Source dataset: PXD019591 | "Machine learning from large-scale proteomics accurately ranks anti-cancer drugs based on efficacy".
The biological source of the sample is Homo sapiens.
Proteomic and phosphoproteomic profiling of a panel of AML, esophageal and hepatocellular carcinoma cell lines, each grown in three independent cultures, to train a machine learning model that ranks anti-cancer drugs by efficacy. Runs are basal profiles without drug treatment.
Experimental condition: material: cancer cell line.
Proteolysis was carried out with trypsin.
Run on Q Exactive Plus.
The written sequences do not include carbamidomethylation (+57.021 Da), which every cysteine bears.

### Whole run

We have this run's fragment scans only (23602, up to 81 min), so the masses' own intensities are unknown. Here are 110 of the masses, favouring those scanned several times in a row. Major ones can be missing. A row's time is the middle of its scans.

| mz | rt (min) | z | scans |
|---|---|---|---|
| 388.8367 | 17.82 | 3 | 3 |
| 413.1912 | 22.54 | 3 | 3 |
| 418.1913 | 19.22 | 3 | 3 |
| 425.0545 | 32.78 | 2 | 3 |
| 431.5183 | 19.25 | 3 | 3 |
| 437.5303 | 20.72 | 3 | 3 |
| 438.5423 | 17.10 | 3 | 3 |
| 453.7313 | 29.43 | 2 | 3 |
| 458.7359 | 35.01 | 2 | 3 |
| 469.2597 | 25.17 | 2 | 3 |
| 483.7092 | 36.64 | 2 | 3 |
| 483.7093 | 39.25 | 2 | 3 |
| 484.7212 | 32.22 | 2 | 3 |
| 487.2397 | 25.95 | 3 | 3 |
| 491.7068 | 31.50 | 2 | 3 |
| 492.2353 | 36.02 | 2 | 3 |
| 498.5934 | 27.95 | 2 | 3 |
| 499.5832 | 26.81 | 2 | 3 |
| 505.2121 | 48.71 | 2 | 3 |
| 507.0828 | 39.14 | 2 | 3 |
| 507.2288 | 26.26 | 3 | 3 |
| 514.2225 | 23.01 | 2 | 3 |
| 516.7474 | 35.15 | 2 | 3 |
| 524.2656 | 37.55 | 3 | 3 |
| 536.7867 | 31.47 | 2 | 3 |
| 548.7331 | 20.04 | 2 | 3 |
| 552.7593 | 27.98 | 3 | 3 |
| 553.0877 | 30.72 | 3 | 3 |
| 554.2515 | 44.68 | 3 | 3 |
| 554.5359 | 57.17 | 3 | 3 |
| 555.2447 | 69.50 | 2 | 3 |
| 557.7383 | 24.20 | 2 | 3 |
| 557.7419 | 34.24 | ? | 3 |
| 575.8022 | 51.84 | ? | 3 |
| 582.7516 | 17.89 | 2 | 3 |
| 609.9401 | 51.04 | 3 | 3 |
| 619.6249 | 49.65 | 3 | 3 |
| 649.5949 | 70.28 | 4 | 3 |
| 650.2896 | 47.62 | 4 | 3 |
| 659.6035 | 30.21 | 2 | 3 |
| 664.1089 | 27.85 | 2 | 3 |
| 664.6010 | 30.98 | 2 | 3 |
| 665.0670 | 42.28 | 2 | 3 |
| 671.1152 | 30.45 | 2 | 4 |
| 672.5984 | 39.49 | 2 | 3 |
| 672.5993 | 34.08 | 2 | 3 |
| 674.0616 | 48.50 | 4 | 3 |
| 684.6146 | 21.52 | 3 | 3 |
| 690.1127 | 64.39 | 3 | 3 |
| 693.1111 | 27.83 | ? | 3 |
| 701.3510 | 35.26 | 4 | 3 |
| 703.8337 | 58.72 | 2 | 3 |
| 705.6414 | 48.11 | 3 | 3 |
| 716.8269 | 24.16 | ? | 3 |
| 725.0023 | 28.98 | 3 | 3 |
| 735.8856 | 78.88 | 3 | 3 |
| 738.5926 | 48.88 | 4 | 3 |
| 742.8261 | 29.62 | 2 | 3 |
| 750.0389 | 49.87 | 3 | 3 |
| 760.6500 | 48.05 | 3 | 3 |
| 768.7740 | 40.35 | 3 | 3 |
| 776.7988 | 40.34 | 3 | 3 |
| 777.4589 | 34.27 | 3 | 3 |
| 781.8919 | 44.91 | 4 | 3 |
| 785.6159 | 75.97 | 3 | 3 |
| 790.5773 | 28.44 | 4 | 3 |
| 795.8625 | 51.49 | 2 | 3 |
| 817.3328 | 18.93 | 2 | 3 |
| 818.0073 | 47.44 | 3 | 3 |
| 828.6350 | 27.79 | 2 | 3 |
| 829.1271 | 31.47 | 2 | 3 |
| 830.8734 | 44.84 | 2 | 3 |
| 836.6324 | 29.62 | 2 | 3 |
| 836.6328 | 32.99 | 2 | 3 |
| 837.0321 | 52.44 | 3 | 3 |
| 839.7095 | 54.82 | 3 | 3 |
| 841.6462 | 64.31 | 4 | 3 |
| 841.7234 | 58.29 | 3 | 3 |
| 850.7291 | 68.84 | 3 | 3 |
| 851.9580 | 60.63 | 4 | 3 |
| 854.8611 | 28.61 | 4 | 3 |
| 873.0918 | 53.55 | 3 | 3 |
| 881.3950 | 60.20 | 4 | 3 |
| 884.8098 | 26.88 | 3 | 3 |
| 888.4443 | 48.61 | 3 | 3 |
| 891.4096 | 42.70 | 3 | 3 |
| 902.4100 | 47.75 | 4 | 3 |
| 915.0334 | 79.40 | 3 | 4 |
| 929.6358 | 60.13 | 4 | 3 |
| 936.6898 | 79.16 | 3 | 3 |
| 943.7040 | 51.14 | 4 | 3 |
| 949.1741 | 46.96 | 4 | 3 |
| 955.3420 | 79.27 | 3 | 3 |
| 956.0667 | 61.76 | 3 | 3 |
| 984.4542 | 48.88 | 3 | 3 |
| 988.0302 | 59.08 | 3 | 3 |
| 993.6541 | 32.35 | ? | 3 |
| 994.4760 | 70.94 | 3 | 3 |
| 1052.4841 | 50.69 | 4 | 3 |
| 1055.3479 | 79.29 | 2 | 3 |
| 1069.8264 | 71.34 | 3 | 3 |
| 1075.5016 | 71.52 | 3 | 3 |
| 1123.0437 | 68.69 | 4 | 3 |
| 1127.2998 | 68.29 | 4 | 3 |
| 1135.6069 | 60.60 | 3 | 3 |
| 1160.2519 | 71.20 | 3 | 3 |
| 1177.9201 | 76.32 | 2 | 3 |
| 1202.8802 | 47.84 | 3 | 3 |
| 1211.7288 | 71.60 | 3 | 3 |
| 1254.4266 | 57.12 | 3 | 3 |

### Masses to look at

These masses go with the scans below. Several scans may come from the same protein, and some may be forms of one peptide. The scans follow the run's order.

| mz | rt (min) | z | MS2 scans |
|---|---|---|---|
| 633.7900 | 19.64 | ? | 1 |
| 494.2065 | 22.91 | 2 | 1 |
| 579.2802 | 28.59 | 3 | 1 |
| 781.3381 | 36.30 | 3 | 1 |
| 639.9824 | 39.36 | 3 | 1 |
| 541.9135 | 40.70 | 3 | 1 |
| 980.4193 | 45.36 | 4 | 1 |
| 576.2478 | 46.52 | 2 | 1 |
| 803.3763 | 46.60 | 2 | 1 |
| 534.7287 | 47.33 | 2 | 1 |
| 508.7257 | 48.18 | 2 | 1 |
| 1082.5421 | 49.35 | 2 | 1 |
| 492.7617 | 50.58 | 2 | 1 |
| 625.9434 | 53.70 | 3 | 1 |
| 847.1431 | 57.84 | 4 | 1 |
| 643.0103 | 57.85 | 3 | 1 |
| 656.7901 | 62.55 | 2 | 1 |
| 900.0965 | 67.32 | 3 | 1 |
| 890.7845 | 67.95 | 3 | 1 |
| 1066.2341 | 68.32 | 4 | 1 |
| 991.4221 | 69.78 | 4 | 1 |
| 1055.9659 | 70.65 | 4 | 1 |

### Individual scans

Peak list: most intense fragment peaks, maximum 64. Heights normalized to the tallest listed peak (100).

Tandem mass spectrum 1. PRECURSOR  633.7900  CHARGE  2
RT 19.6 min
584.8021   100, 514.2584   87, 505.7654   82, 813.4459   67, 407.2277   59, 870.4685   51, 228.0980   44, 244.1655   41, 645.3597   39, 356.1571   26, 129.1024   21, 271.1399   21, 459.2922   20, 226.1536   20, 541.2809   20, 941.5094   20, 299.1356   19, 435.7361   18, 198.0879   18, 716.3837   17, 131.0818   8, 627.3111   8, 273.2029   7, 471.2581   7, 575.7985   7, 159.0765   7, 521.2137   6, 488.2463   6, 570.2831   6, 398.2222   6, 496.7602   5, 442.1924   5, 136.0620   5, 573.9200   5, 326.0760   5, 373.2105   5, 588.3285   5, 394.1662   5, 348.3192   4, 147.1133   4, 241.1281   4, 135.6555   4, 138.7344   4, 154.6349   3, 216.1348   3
Fragment matches:
mz,ion
129.1024,y1-18
131.0818,a2
147.1133,y1
159.0765,b2
216.1348,int. SK
226.1536,y2-18
228.0980,b3-98
244.1655,y2
299.1356,b4-98
326.0760,b3
356.1571,b5-98
398.2222,y8-18^2
407.2277,y8^2
435.7361,y9^2
442.1924,int. PAGES
459.2922,y4
471.2581,y10^2
505.7654,y11-98^2
541.2809,y12-98^2
584.8021,precursor-98^2
588.3285,y5
645.3597,y6
716.3837,y7
813.4459,y8
870.4685,y9
941.5094,y10
Assignment: SAS(ph)AGPAGESKPK [99%]

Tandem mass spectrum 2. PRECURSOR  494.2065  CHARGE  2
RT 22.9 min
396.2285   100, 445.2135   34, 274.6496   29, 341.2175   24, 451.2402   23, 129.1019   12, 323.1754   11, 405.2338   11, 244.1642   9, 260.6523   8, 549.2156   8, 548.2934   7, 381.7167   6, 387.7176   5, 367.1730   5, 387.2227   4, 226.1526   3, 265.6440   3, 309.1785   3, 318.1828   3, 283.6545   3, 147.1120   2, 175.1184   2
Fragment matches:
mz,ion
129.1019,a2
147.1120,y1
244.1642,y2
341.2175,y3
367.1730,y6-98^2
445.2135,precursor-98^2
549.2156,b5-98
Assignment: GVS(ph)RS(ph)PPK [99%]

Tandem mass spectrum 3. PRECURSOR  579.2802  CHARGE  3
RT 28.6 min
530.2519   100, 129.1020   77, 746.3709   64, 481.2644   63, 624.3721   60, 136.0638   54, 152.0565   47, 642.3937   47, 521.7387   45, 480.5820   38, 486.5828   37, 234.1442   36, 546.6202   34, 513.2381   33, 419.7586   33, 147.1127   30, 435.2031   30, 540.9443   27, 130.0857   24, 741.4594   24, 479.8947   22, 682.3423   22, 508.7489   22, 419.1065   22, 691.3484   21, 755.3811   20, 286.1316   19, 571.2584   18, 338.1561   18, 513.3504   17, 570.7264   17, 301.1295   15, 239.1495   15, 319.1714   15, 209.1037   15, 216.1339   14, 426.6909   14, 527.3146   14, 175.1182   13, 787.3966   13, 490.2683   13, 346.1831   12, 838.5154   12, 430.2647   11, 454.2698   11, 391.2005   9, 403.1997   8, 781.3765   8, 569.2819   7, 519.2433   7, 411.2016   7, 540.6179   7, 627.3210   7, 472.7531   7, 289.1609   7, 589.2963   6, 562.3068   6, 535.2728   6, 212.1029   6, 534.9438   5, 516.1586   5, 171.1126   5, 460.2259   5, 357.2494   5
Fragment matches:
mz,ion
129.1020,y1-18
130.0857,y1-17
147.1127,y1
239.1495,b2-18
357.2494,y3
419.7586,y7^2
454.2698,y8-98^2
513.3504,y4
546.6202,precursor-98^3
562.3068,y10-98^2
642.3937,y5
691.3484,y12-98^2
741.4594,y6
746.3709,b13-98^2
755.3811,y13-98^2
838.5154,y7
Assignment: KQEESES(ph)PVERPLK [98%]

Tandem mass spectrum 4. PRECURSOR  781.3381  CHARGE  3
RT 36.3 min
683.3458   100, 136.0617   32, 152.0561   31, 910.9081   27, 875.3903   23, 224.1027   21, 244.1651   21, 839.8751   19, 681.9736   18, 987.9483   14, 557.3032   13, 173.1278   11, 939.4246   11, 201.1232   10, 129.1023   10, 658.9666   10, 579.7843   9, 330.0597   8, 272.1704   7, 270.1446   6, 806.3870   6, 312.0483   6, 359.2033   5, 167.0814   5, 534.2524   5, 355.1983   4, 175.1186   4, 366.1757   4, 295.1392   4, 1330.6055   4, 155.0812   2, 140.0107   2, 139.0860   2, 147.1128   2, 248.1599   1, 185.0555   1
Fragment matches:
mz,ion
129.1023,y1-18
147.1128,y1
173.1278,a2
201.1232,b2
244.1651,y2
270.1446,b3-98
355.1983,y3-18
579.7843,y11^2
658.9666,y21^3
839.8751,y17^2
875.3903,y18^2
910.9081,y19^2
939.4246,y20^2
987.9483,y21^2
1330.6055,y13
Assignment: SLS(ph)PGAASSSSGDGDGKEGLEEPK [90%]

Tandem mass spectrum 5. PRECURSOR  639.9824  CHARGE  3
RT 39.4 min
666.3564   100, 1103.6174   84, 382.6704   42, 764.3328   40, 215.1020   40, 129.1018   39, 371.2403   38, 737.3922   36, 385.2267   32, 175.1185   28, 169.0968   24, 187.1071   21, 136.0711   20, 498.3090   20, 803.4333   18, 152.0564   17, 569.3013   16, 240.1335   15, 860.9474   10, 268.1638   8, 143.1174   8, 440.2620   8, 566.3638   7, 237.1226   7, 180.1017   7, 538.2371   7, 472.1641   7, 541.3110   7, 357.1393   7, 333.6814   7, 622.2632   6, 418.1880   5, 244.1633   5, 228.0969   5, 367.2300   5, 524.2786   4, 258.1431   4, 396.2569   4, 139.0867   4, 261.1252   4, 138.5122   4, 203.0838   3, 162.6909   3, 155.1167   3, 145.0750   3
Fragment matches:
mz,ion
169.0968,int. AP
175.1185,y1
187.1071,a2
215.1020,b2
240.1335,int. EK-18
258.1431,int. EK
268.1638,int. PGL
333.6814,y6-98^2
367.2300,int. PGLV
371.2403,y3
382.6704,y6^2
396.2569,int. KPGL
418.1880,y7^2
440.2620,y4-98
538.2371,y4
569.3013,y5-98
666.3564,y6-98
737.3922,y7-98
764.3328,y6
803.4333,y16-98^2
860.9474,y17-98^2
1103.6174,y11-98
Assignment: VDSGTEKPGLVAPES(ph)PVR [99%]

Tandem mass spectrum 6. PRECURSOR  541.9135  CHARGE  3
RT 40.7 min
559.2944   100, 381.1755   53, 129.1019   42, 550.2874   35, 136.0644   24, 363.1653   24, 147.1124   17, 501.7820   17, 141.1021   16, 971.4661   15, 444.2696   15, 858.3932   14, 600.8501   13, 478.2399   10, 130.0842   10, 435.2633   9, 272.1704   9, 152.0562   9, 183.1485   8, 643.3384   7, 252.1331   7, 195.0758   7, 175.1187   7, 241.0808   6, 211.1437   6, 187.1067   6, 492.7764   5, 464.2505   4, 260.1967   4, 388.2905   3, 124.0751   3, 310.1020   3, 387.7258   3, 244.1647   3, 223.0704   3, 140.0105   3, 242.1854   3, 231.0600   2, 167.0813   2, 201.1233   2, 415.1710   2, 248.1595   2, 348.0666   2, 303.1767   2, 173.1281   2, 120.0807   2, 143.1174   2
Fragment matches:
mz,ion
129.1019,y1-18
130.0842,y1-17
147.1124,y1
223.0704,b2-18
231.0600,int. DD
241.0808,b2
242.1854,y2-18
260.1967,y2
310.1020,b3-98
387.7258,y6^2
388.2905,y3
435.2633,y7-18^2
444.2696,y7^2
492.7764,y8-18^2
501.7820,y8^2
550.2874,y9-18^2
559.2944,y9^2
643.3384,y11-98^2
Assignment: (pyro)-QES(ph)VDDLDRDKLK [99%]

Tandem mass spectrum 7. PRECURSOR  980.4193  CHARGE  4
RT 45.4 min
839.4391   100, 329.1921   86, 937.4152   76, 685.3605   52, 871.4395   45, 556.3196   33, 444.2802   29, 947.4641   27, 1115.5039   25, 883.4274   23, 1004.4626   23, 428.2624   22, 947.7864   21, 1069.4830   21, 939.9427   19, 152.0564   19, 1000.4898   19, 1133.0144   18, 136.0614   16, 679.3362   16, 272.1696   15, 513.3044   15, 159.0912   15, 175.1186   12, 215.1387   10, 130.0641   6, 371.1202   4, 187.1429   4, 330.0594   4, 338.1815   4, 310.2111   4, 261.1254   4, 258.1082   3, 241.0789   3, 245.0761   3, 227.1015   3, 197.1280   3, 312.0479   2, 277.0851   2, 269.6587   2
Fragment matches:
mz,ion
159.0912,imm W
175.1186,y1
187.1429,a2
197.1280,b2-18
215.1387,b2
245.0761,int. ED
258.1082,int. EQ
272.1696,y2
310.2111,b3-18
329.1921,y3
428.2624,y4
556.3196,y5
685.3605,y6
871.4395,y7
1000.4898,y8
1115.5039,y9
Assignment: LTIS(ph)N(deam)GPKNHSVNEEEQEEQGEGSEDEWEQVGPR [60%]; or LTIS(ph)NGPKNHSVN(deam)EEEQEEQGEGSEDEWEQVGPR [10%]; or LTIS(ph)NGPKN(deam)HSVNEEEQEEQGEGSEDEWEQVGPR [10%]

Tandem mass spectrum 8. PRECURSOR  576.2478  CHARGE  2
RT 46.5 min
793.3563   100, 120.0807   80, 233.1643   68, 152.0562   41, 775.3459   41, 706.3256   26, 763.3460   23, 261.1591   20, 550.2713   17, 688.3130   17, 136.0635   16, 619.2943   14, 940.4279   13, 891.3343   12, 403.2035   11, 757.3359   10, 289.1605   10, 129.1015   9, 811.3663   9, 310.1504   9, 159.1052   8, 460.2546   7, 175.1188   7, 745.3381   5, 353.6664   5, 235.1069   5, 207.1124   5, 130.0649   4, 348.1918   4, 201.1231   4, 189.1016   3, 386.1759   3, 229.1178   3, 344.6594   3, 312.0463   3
Fragment matches:
mz,ion
120.0807,imm F
175.1188,y1
207.1124,int. FS-28
233.1643,a2
235.1069,int. FS
261.1591,b2
289.1605,y3
310.1504,y6-98^2
348.1918,b3
353.6664,y7-98^2
386.1759,y4-17
403.2035,y4
550.2713,y5
619.2943,y6-98
706.3256,y7-98
793.3563,y8-98
891.3343,y8
940.4279,y9-98
Assignment: LFSSS(ph)FNGGR [98%]

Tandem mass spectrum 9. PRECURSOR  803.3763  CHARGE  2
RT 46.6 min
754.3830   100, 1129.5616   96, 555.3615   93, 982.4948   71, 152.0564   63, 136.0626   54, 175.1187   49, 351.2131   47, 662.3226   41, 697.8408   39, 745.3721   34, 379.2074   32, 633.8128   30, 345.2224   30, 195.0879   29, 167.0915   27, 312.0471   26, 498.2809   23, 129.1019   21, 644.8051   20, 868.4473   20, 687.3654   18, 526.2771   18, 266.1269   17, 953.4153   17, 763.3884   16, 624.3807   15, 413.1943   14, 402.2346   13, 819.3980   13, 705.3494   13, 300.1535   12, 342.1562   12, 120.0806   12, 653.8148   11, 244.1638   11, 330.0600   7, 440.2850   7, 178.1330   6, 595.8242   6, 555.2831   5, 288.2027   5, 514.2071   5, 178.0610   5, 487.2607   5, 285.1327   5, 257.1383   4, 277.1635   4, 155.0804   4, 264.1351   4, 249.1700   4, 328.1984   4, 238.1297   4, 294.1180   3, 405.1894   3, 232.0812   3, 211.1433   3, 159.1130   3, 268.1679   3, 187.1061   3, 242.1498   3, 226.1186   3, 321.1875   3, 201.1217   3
Fragment matches:
mz,ion
120.0806,imm F
167.0915,int. GH-28
175.1187,y1
195.0879,int. GH
211.1433,int. PL
242.1498,b3
257.1383,int. HF-28
266.1269,int. AGH
268.1679,int. PLG
285.1327,int. HF
288.2027,y2
328.1984,y3-17
342.1562,int. GHF
345.2224,y3
351.2131,a4
379.2074,b4
413.1943,int. AGHF
498.2809,a5
514.2071,int. HFND
526.2771,b5
555.3615,y5
624.3807,y6-98
633.8128,y11-98^2
662.3226,y12-98^2
697.8408,y13-98^2
754.3830,precursor-98^2
868.4473,y8-98
953.4153,b9-98
982.4948,y9-98
1129.5616,y10-98
Assignment: IAGHFNDES(ph)PLGLR [99%]

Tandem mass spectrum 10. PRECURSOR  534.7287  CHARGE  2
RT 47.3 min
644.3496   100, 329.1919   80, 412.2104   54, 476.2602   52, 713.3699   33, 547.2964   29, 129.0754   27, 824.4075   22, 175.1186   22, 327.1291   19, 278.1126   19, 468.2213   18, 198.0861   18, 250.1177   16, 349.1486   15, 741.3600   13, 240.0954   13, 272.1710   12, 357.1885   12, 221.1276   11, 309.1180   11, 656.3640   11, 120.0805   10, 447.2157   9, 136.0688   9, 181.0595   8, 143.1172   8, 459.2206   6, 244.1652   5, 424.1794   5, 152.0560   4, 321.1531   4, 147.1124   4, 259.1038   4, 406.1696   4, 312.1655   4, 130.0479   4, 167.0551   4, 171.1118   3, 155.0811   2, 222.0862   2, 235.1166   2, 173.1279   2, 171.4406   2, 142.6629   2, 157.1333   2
Fragment matches:
mz,ion
120.0805,imm F
130.0479,b1
155.0811,int. GP
175.1186,y1
240.0954,b2-18
272.1710,y2
312.1655,y3-17
327.1291,b3-98
329.1919,y3
357.1885,y7-98^2
424.1794,b4-98
476.2602,y4
547.2964,y5
644.3496,y6
713.3699,y7-98
Assignment: (ac)-SQS(ph)PAFGPR [99%]

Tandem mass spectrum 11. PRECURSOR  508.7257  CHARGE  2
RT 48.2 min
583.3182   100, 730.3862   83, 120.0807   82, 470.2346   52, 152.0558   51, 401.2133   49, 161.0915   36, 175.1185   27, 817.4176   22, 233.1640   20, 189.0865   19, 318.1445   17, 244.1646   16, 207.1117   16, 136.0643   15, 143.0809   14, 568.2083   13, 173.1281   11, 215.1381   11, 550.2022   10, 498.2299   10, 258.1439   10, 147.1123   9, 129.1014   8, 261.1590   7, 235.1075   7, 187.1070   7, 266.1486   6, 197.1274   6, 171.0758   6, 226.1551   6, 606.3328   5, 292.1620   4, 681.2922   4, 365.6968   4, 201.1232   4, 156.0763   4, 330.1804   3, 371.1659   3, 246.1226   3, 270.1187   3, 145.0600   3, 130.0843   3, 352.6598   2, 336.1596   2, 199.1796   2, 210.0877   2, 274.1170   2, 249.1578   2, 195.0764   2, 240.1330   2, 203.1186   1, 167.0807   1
Fragment matches:
mz,ion
120.0807,imm F
161.0915,a2
171.0758,b2-18
175.1185,y1
189.0865,b2
207.1117,int. SF-28
233.1640,int. FL-28
235.1075,int. SF
261.1590,int. FL
292.1620,y5-98^2
318.1445,b3-18
336.1596,b3
365.6968,y6-98^2
401.2133,y3
470.2346,y4-98
550.2022,y4-18
568.2083,y4
583.3182,y5-98
681.2922,y5
730.3862,y6-98
817.4176,y7-98
Assignment: TSFLS(ph)PER [99%]

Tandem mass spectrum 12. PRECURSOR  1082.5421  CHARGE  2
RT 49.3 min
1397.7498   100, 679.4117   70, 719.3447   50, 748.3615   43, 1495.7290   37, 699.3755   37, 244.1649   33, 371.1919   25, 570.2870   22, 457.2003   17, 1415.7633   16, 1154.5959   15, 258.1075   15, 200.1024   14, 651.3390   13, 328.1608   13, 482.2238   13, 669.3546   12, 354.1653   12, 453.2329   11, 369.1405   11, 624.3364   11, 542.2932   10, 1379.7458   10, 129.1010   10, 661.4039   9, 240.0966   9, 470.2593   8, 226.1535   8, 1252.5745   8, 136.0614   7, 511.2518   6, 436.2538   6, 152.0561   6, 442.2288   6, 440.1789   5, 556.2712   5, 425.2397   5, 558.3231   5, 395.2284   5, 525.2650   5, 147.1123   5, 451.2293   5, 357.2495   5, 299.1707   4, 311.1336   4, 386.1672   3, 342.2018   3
Fragment matches:
mz,ion
129.1010,y1-18
147.1123,y1
200.1024,b2
226.1535,y2-18
240.0966,int. QE-18
244.1649,y2
258.1075,int. QE
311.1336,b3-17
328.1608,b3
342.2018,int. ELV
357.2495,y3
371.1919,int. QEL
386.1672,int. QQE
436.2538,int. PPQL
440.1789,b4-17
451.2293,int. PPQQ
457.2003,b4
470.2593,int. QELV
542.2932,a5
570.2870,b5
651.3390,b6-18
669.3546,b6
679.4117,y6
699.3755,y13-98^2
748.3615,y13^2
1397.7498,y13-98
1495.7290,y13
Assignment: AQQELVPPQQQAS(ph)PPQLPK [99%]

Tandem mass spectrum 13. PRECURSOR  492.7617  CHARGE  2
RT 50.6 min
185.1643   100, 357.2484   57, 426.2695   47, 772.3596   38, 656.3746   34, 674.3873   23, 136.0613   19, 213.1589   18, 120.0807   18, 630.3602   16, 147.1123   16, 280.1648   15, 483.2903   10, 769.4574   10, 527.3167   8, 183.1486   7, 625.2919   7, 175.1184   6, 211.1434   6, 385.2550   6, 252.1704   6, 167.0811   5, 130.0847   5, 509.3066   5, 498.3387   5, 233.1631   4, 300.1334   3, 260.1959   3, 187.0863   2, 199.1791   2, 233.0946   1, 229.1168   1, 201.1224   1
Fragment matches:
mz,ion
120.0807,imm F
130.0847,y1-17
147.1123,y1
183.1486,int. PI-28
185.1643,a2
211.1434,int. PI
213.1589,b2
260.1959,y2
357.2484,y3
426.2695,y4-98
527.3167,y5-98
625.2919,y5
674.3873,y6-98
772.3596,y6
Assignment: VIFTS(ph)PIK [95%]

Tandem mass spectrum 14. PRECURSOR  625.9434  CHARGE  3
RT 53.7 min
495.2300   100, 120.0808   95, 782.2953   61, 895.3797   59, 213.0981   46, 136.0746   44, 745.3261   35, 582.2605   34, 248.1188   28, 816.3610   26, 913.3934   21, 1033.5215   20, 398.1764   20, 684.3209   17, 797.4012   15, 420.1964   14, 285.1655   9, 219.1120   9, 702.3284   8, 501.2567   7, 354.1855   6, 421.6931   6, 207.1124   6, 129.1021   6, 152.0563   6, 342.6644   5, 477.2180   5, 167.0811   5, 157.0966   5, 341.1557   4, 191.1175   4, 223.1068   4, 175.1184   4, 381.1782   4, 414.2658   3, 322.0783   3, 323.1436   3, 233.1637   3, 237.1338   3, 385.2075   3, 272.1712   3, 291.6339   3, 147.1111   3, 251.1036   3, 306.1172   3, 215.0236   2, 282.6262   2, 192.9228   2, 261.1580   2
Fragment matches:
mz,ion
120.0808,imm F
136.0746,imm Y
191.1175,int. FA-28
213.0981,y2
219.1120,int. FA
223.1068,int. YS-28
233.1637,int. LF-28
248.1188,y6^2
251.1036,int. YS
261.1580,int. LF
282.6262,y7-18^2
285.1655,b2
291.6339,y7^2
323.1436,y4-18
341.1557,y4
354.1855,b3-98
398.1764,y5
420.1964,int. PGGAH
495.2300,y6
501.2567,b4-98
582.2605,y7
702.3284,b7-98
745.3261,y8
782.2953,b7-18
816.3610,y9
895.3797,b8-18
913.3934,b8
1033.5215,b10-98
Assignment: RQS(ph)FGGSLFAYSPGGAHG [98%]

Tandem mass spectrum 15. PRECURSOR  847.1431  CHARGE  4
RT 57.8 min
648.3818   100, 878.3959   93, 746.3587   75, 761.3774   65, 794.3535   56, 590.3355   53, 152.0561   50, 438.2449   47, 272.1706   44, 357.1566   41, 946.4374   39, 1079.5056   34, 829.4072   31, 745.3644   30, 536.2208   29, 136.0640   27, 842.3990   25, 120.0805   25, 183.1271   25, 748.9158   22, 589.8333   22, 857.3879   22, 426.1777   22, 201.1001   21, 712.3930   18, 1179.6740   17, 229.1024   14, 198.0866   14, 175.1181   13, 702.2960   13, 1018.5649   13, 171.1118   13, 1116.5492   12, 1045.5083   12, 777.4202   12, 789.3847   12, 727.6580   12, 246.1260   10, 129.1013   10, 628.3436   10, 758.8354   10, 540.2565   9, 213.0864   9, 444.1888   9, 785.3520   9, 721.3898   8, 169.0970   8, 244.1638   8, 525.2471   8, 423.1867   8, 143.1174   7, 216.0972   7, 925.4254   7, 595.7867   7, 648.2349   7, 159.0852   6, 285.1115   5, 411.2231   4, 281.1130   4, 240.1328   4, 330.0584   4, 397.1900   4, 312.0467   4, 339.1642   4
Fragment matches:
mz,ion
143.1174,a2
169.0970,int. AP
171.1118,b2
175.1181,y1
198.0866,int. QS-18
216.0972,int. QS
240.1328,int. APA
272.1706,y2
357.1566,int. PMQ
397.1900,int. PAPM
411.2231,int. PELA
438.2449,y4-98
444.1888,int. PMQS
525.2471,int. PAPMQ
536.2208,y4
540.2565,b11-98^2
648.3818,y6-98
702.2960,b13^2
745.3644,b15-98^2
746.3587,y6
758.8354,b14^2
777.4202,y7-98
785.3520,b15-18^2
794.3535,b15^2
829.4072,b17-98^2
842.3990,b8
857.3879,y7-18
878.3959,b17^2
946.4374,y8
1018.5649,y10-98
1045.5083,y9
1079.5056,b11-98
1116.5492,y10
Assignment: LGGAEEERPGT(ph)PELAPAPMQSAAVAEPLPS(ph)PR [90%]

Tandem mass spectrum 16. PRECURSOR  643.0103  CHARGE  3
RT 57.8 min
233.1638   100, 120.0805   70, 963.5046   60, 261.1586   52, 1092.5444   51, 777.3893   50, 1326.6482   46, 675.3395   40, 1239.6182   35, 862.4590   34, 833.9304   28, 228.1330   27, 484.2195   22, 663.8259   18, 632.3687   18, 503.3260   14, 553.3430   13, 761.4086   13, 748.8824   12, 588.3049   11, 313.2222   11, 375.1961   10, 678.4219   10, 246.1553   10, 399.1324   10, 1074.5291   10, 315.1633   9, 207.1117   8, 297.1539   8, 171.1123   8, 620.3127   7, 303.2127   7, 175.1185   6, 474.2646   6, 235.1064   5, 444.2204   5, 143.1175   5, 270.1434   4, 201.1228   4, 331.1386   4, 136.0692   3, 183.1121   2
Fragment matches: nothing assigned
Assignment: unassigned

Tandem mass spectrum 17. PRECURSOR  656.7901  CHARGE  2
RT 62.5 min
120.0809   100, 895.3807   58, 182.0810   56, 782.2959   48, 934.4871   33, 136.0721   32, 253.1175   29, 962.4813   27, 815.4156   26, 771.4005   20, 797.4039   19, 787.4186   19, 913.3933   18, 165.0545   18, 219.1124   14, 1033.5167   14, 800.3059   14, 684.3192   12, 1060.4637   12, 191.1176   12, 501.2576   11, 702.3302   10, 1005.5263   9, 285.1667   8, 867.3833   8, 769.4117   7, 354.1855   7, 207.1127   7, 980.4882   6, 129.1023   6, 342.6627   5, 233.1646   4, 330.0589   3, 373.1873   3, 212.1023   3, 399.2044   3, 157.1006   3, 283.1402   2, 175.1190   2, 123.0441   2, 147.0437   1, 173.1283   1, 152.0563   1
Against scan 14, this peptide measures about 563.24 Da lighter. Shared peaks include that scan's b2 and b8. Moved by the same mass: that scan's y8 to 182.0810 (y1 here), y9 to 253.1175 (y2 here).
Fragment matches:
mz,ion
120.0809,imm F
182.0810,y1
191.1176,int. FA-28
219.1124,int. FA
253.1175,y2
285.1667,b2
354.1855,b3-98
501.2576,b4-98
702.3302,b7-98
782.2959,b7-18
800.3059,b7
815.4156,b8-98
895.3807,b8-18
913.3933,b8
962.4813,b9-98
1033.5167,b10-98
1060.4637,b9
Assignment: RQS(ph)FGGSLFAY [99%]

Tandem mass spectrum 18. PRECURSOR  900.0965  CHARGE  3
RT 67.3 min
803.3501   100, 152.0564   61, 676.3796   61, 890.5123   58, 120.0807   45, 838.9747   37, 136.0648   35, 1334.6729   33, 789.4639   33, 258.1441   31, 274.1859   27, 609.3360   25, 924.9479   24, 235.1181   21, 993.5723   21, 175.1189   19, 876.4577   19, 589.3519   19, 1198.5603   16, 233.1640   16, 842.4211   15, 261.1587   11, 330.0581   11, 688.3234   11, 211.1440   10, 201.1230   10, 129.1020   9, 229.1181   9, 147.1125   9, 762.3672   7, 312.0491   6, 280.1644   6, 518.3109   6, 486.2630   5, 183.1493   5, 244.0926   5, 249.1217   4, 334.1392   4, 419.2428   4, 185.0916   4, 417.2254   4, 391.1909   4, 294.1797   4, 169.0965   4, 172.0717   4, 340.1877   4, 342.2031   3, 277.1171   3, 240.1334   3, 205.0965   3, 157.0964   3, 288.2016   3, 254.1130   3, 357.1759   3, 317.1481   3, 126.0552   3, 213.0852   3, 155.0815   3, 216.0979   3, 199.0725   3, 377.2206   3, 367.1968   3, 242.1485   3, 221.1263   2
Fragment matches:
mz,ion
120.0807,imm F
175.1189,y1
240.1334,b3-18
258.1441,b3
288.2016,y2
419.2428,y3
518.3109,y4
589.3519,y5
676.3796,y6
789.4639,y7
890.5123,y8
924.9479,y16^2
Assignment: SGLFTNTEPHSIT(ph)EDVTISAVMLR [65%]; or SGLFTNTEPHS(ph)ITEDVTISAVMLR [20%]
Localization is not certain.

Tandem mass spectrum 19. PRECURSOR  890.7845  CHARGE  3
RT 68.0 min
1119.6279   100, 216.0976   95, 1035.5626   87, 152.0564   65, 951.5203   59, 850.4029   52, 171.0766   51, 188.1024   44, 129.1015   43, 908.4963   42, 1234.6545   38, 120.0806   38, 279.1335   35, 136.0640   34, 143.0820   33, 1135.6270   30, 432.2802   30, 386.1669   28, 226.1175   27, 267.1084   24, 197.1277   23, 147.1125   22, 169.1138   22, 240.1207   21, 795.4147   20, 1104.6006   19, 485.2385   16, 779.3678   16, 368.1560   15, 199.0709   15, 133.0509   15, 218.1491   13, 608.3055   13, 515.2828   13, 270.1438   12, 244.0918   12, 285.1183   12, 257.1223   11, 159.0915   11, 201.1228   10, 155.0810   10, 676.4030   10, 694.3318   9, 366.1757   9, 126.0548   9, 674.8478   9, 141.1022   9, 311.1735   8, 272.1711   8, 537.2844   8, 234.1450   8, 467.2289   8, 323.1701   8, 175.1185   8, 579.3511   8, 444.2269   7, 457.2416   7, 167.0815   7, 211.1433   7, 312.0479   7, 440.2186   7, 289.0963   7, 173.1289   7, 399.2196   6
Fragment matches:
mz,ion
120.0806,imm F
129.1015,y1-18
147.1125,y1
188.1024,a2
199.0709,b2-17
201.1228,y2-17
216.0976,b2
218.1491,y2
285.1183,b3-18
386.1669,b4-18
432.2802,y4
485.2385,b5-18
676.4030,y6
951.5203,y8
1035.5626,y19-98^2
1119.6279,y10
1135.6270,y21-98^2
1234.6545,y11
Assignment: NTSTVVS(ph)PSLLEKDPAFQMITIAK [65%]; or NTSTVVSPS(ph)LLEKDPAFQMITIAK [20%]
Localization is not certain.

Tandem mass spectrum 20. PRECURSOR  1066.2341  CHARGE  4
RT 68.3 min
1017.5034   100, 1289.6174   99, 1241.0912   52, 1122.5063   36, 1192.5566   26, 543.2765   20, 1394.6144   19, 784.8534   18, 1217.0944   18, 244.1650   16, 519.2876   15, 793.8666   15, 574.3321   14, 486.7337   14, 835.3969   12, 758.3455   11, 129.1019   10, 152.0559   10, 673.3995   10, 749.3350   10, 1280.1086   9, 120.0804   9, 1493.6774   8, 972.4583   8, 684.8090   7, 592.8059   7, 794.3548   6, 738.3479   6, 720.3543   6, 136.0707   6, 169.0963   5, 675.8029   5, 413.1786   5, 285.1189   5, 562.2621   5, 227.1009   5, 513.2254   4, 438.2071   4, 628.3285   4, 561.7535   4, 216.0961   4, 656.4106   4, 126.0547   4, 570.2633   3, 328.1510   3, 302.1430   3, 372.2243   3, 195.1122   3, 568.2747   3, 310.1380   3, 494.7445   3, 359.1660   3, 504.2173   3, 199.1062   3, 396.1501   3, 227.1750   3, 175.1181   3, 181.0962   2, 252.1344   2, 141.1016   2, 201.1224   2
Fragment matches:
mz,ion
120.0804,imm F
129.1019,y1-18
141.1016,int. PA-28
169.0963,int. PA
181.0962,int. PT-18
195.1122,int. PP
199.1062,int. PT
216.0961,int. NT
244.1650,y2
285.1189,b3-18
359.1660,int. NPF
372.2243,y4
413.1786,b4-18
504.2173,y9-18^2
513.2254,y9^2
519.2876,y5
561.7535,y10^2
684.8090,b13-98^2
738.3479,y14-18^2
749.3350,y7
758.3455,b14-98^2
793.8666,b15-98^2
1122.5063,y10
1192.5566,y22^2
1241.0912,y23^2
1289.6174,y24^2
1394.6144,y13
1493.6774,y14
Assignment: SNTQGPAYS(ph)HLTEFAPPPTPMVDHLVASNPFEDDFGAPK [30%]; or S(ph)NTQGPAYSHLTEFAPPPTPMVDHLVASNPFEDDFGAPK [25%]; or SNT(ph)QGPAYSHLTEFAPPPTPMVDHLVASNPFEDDFGAPK [20%]; or SNTQGPAYSHLT(ph)EFAPPPTPMVDHLVASNPFEDDFGAPK [15%]
Localization is not certain.

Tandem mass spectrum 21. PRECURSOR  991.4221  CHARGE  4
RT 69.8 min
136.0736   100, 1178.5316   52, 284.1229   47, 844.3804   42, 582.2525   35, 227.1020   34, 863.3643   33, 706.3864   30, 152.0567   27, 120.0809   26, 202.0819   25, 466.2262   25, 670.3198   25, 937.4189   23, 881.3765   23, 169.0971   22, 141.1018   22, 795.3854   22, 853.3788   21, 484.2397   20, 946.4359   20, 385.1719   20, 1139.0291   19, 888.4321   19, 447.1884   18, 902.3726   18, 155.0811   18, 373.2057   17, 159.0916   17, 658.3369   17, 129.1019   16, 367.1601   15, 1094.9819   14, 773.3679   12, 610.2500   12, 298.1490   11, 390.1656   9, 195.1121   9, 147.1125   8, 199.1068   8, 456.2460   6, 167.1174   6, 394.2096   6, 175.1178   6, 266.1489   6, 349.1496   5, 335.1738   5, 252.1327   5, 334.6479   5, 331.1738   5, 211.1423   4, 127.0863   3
Fragment matches:
mz,ion
120.0809,imm F
129.1019,y1-18
136.0736,imm Y
147.1125,y1
159.0916,imm W
202.0819,b2
284.1229,int. PAD
349.1496,b3
373.2057,y3
385.1719,int. PADT
390.1656,int. PEY
447.1884,int. PEYG
484.2397,int. PADTV
610.2500,int. PEYGY
658.3369,y6
670.3198,int. PADTVW
853.3788,y15-98^2
863.3643,b9-18
881.3765,b9
902.3726,y15^2
Assignment: SNFSSGPGFPEYGYPADTVWPAMEQVS(ph)S(ph)RPTSPEK [25%]; or SNFSSGPGFPEYGYPADTVWPAMEQVS(ph)SRPTS(ph)PEK [15%]; or SNFSSGPGFPEYGYPADTVWPAMEQVSS(ph)RPTS(ph)PEK [10%]; or SNFSSGPGFPEYGYPADTVWPAMEQVSSRPT(ph)S(ph)PEK [5%]
Localization is not certain.

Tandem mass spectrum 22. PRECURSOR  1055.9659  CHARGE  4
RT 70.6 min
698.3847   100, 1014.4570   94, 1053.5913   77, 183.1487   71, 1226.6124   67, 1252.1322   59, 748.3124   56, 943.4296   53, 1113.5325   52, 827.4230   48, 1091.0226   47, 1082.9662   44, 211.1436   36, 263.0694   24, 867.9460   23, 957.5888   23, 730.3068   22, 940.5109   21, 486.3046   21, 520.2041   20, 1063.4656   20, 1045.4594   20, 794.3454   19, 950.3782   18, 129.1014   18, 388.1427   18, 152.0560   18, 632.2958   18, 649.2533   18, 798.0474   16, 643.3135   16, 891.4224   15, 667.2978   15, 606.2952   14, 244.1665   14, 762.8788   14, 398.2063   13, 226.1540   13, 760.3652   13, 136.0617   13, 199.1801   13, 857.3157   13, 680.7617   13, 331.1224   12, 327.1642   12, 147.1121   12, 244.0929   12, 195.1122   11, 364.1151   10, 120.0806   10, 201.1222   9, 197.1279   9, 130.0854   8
Fragment matches:
mz,ion
129.1014,y1-18
130.0854,y1-17
147.1121,y1
226.1540,y2-18
244.1665,y2
263.0694,b2
331.1224,int. SQD
364.1151,b3
486.3046,y4
520.2041,b5
649.2533,b6
698.3847,y6
730.3068,b7-18
748.3124,b7
827.4230,y7
940.5109,y8
950.3782,b9
1045.4594,b10-18
1053.5913,y9
1063.4656,b10
1082.9662,y18-98^2
Assignment: M(ox)DTGVEVSDIGSQDAPIILS(ph)DS(ph)EEEEMIILEPDKNPK picked at isotope +1 [80%]; or M(ox)DTGVEVSDIGS(ph)QDAPIILS(ph)DSEEEEMIILEPDKNPK picked at isotope +1 [5%]
Localization is not certain.

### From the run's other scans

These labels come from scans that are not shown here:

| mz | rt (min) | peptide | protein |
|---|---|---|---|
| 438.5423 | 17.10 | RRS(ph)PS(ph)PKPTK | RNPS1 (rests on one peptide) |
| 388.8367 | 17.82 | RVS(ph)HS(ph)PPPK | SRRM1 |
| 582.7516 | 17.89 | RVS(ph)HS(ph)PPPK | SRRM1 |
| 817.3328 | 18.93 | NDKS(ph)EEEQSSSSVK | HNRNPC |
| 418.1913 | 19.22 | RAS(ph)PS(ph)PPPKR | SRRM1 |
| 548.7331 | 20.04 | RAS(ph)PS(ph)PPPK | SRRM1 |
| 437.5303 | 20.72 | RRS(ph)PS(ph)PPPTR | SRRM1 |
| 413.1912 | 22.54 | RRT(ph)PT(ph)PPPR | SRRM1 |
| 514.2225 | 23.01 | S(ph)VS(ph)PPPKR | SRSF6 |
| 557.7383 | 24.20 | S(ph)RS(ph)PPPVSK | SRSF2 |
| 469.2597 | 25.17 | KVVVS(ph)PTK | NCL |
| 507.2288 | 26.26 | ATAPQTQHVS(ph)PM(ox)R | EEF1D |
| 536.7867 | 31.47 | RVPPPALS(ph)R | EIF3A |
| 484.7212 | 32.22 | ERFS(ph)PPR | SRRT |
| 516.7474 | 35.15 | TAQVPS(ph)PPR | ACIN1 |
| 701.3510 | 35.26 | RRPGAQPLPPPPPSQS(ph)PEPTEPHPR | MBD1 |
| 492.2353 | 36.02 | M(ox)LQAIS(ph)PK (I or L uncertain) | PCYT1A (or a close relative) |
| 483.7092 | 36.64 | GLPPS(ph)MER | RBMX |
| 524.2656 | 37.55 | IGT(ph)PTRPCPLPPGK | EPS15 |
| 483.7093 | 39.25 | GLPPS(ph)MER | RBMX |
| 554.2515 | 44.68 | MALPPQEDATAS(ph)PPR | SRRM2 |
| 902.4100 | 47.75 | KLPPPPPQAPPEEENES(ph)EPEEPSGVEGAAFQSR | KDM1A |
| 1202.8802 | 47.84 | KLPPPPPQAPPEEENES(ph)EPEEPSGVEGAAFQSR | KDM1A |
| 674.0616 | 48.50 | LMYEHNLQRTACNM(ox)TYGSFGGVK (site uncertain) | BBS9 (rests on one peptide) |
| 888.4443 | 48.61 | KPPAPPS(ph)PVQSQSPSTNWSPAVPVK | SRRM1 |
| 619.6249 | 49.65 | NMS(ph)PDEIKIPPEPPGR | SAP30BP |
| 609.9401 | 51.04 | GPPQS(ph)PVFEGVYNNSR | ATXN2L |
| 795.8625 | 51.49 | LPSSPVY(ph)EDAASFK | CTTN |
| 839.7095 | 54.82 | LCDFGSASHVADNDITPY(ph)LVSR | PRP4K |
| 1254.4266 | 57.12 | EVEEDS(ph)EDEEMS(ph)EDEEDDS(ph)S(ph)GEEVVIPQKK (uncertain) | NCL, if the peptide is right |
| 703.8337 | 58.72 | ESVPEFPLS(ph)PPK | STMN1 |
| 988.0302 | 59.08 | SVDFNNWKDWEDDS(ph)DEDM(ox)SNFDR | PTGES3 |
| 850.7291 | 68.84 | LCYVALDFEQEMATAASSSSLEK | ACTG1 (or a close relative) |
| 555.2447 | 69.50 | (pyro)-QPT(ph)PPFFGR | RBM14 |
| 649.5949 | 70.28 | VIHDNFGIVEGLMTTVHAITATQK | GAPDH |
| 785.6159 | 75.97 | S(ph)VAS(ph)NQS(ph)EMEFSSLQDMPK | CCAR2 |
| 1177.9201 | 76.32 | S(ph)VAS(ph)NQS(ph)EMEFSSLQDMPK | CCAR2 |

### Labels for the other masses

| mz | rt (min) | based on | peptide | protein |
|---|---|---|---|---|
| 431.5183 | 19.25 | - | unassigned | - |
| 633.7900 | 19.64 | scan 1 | SAS(ph)AGPAGESKPK | RNF10 |
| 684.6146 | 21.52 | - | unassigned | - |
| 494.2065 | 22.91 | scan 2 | GVS(ph)RS(ph)PPK | SNIP1 |
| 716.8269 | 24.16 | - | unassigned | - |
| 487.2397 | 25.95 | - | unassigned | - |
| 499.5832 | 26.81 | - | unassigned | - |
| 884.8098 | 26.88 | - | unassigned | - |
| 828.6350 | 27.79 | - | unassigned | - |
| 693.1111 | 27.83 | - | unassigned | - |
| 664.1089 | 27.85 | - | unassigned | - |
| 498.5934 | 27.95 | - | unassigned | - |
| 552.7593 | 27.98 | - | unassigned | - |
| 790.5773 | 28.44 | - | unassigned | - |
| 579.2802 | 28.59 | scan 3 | KQEESES(ph)PVERPLK | SRPK1 |
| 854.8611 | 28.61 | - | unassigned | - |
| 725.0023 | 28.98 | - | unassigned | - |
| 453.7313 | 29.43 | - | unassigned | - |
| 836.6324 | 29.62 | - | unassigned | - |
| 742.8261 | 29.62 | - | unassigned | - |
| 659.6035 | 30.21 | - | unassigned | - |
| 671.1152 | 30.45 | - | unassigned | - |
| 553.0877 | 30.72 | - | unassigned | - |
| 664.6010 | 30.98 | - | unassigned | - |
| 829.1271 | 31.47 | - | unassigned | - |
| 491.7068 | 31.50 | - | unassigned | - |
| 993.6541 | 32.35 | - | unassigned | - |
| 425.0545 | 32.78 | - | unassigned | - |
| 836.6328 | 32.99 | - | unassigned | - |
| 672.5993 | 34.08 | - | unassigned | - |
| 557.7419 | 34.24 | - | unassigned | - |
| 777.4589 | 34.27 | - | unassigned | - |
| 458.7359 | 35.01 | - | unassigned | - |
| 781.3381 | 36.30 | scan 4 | SLS(ph)PGAASSSSGDGDGKEGLEEPK | AEBP2 |
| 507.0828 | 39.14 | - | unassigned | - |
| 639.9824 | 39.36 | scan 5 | VDSGTEKPGLVAPES(ph)PVR | MAST4 |
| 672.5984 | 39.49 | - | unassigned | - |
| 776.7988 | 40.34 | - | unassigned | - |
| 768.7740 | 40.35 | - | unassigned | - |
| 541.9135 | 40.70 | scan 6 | (pyro)-QES(ph)VDDLDRDKLK | MAST4 |
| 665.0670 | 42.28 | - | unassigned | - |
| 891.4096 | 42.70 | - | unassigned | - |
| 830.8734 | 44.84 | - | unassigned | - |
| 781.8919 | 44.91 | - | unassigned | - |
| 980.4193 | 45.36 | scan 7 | LTIS(ph)N(deam)GPKNHSVNEEEQEEQGEGSEDEWEQVGPR (uncertain) | USP10, if the peptide is right |
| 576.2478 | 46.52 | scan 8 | LFSSS(ph)FNGGR | RNF10 |
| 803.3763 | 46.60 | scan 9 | IAGHFNDES(ph)PLGLR | ARHGEF2 |
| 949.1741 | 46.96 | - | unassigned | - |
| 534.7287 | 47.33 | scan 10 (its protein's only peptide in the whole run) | (ac)-SQS(ph)PAFGPR | TRPC6 (rests on one peptide) |
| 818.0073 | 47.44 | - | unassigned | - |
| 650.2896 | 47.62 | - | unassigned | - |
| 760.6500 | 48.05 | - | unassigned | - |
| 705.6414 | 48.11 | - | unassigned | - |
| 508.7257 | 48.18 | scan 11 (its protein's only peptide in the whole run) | TSFLS(ph)PER | GAB3 (rests on one peptide) |
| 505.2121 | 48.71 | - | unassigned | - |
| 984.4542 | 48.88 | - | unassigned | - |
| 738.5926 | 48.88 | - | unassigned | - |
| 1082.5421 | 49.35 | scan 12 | AQQELVPPQQQAS(ph)PPQLPK | SEC16A |
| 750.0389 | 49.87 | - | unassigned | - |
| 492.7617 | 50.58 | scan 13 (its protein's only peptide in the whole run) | VIFTS(ph)PIK | MTREX (rests on one peptide) |
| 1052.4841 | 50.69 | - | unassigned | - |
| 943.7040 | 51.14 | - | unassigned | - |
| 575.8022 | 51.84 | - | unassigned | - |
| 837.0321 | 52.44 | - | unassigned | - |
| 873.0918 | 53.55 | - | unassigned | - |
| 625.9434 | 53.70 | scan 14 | RQS(ph)FGGSLFAYSPGGAHG | ARID3A |
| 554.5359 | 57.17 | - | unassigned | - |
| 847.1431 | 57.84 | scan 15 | LGGAEEERPGT(ph)PELAPAPMQSAAVAEPLPS(ph)PR | SHANK3 |
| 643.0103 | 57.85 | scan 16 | unassigned | - |
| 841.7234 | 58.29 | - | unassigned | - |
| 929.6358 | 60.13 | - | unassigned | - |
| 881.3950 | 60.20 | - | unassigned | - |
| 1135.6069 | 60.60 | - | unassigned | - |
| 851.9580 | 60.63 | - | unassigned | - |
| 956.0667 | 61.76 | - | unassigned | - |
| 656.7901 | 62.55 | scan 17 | RQS(ph)FGGSLFAY | ARID3A |
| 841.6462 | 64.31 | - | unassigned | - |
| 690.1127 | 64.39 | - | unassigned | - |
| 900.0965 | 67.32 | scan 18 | SGLFTNTEPHSIT(ph)EDVTISAVMLR (site uncertain) | NUP107 |
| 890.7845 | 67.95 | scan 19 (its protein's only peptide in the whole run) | NTSTVVS(ph)PSLLEKDPAFQMITIAK (site uncertain) | STXBP4 (rests on one peptide) |
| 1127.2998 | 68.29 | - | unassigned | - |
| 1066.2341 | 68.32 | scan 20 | SNTQGPAYS(ph)HLTEFAPPPTPMVDHLVASNPFEDDFGAPK (site uncertain) | PYGO2 |
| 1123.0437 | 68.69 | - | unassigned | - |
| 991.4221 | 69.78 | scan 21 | SNFSSGPGFPEYGYPADTVWPAMEQVS(ph)S(ph)RPTSPEK (only a guess) | SEC16A, if the peptide is right |
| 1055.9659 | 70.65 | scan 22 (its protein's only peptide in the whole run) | M(ox)DTGVEVSDIGSQDAPIILS(ph)DS(ph)EEEEMIILEPDKNPK picked at isotope +1 (site uncertain) | EXOSC9 (rests on one peptide) |
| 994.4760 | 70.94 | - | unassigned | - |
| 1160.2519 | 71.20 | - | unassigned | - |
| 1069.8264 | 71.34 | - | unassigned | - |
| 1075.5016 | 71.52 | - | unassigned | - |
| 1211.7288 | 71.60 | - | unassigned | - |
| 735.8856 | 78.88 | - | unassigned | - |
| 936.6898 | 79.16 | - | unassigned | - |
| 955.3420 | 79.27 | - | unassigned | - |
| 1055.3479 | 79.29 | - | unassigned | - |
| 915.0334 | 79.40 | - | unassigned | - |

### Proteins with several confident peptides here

- Scans 1 and 8: 2 peptides of E3 ubiquitin-protein ligase RNF10 (RNF10, Q8N5U6). These scans cover residues 39-51 and 106-115 of its 811 residues.
- Scans 5 and 6: 2 peptides of Microtubule-associated serine/threonine-protein kinase 4 (MAST4, O15021). These scans cover residues 1521-1533 and 1765-1782 of its 2623 residues.
- Scans 14 and 17: 2 peptides of AT-rich interactive domain-containing protein 3A (ARID3A, Q99856). These scans cover residues 351-368 of its 593 residues.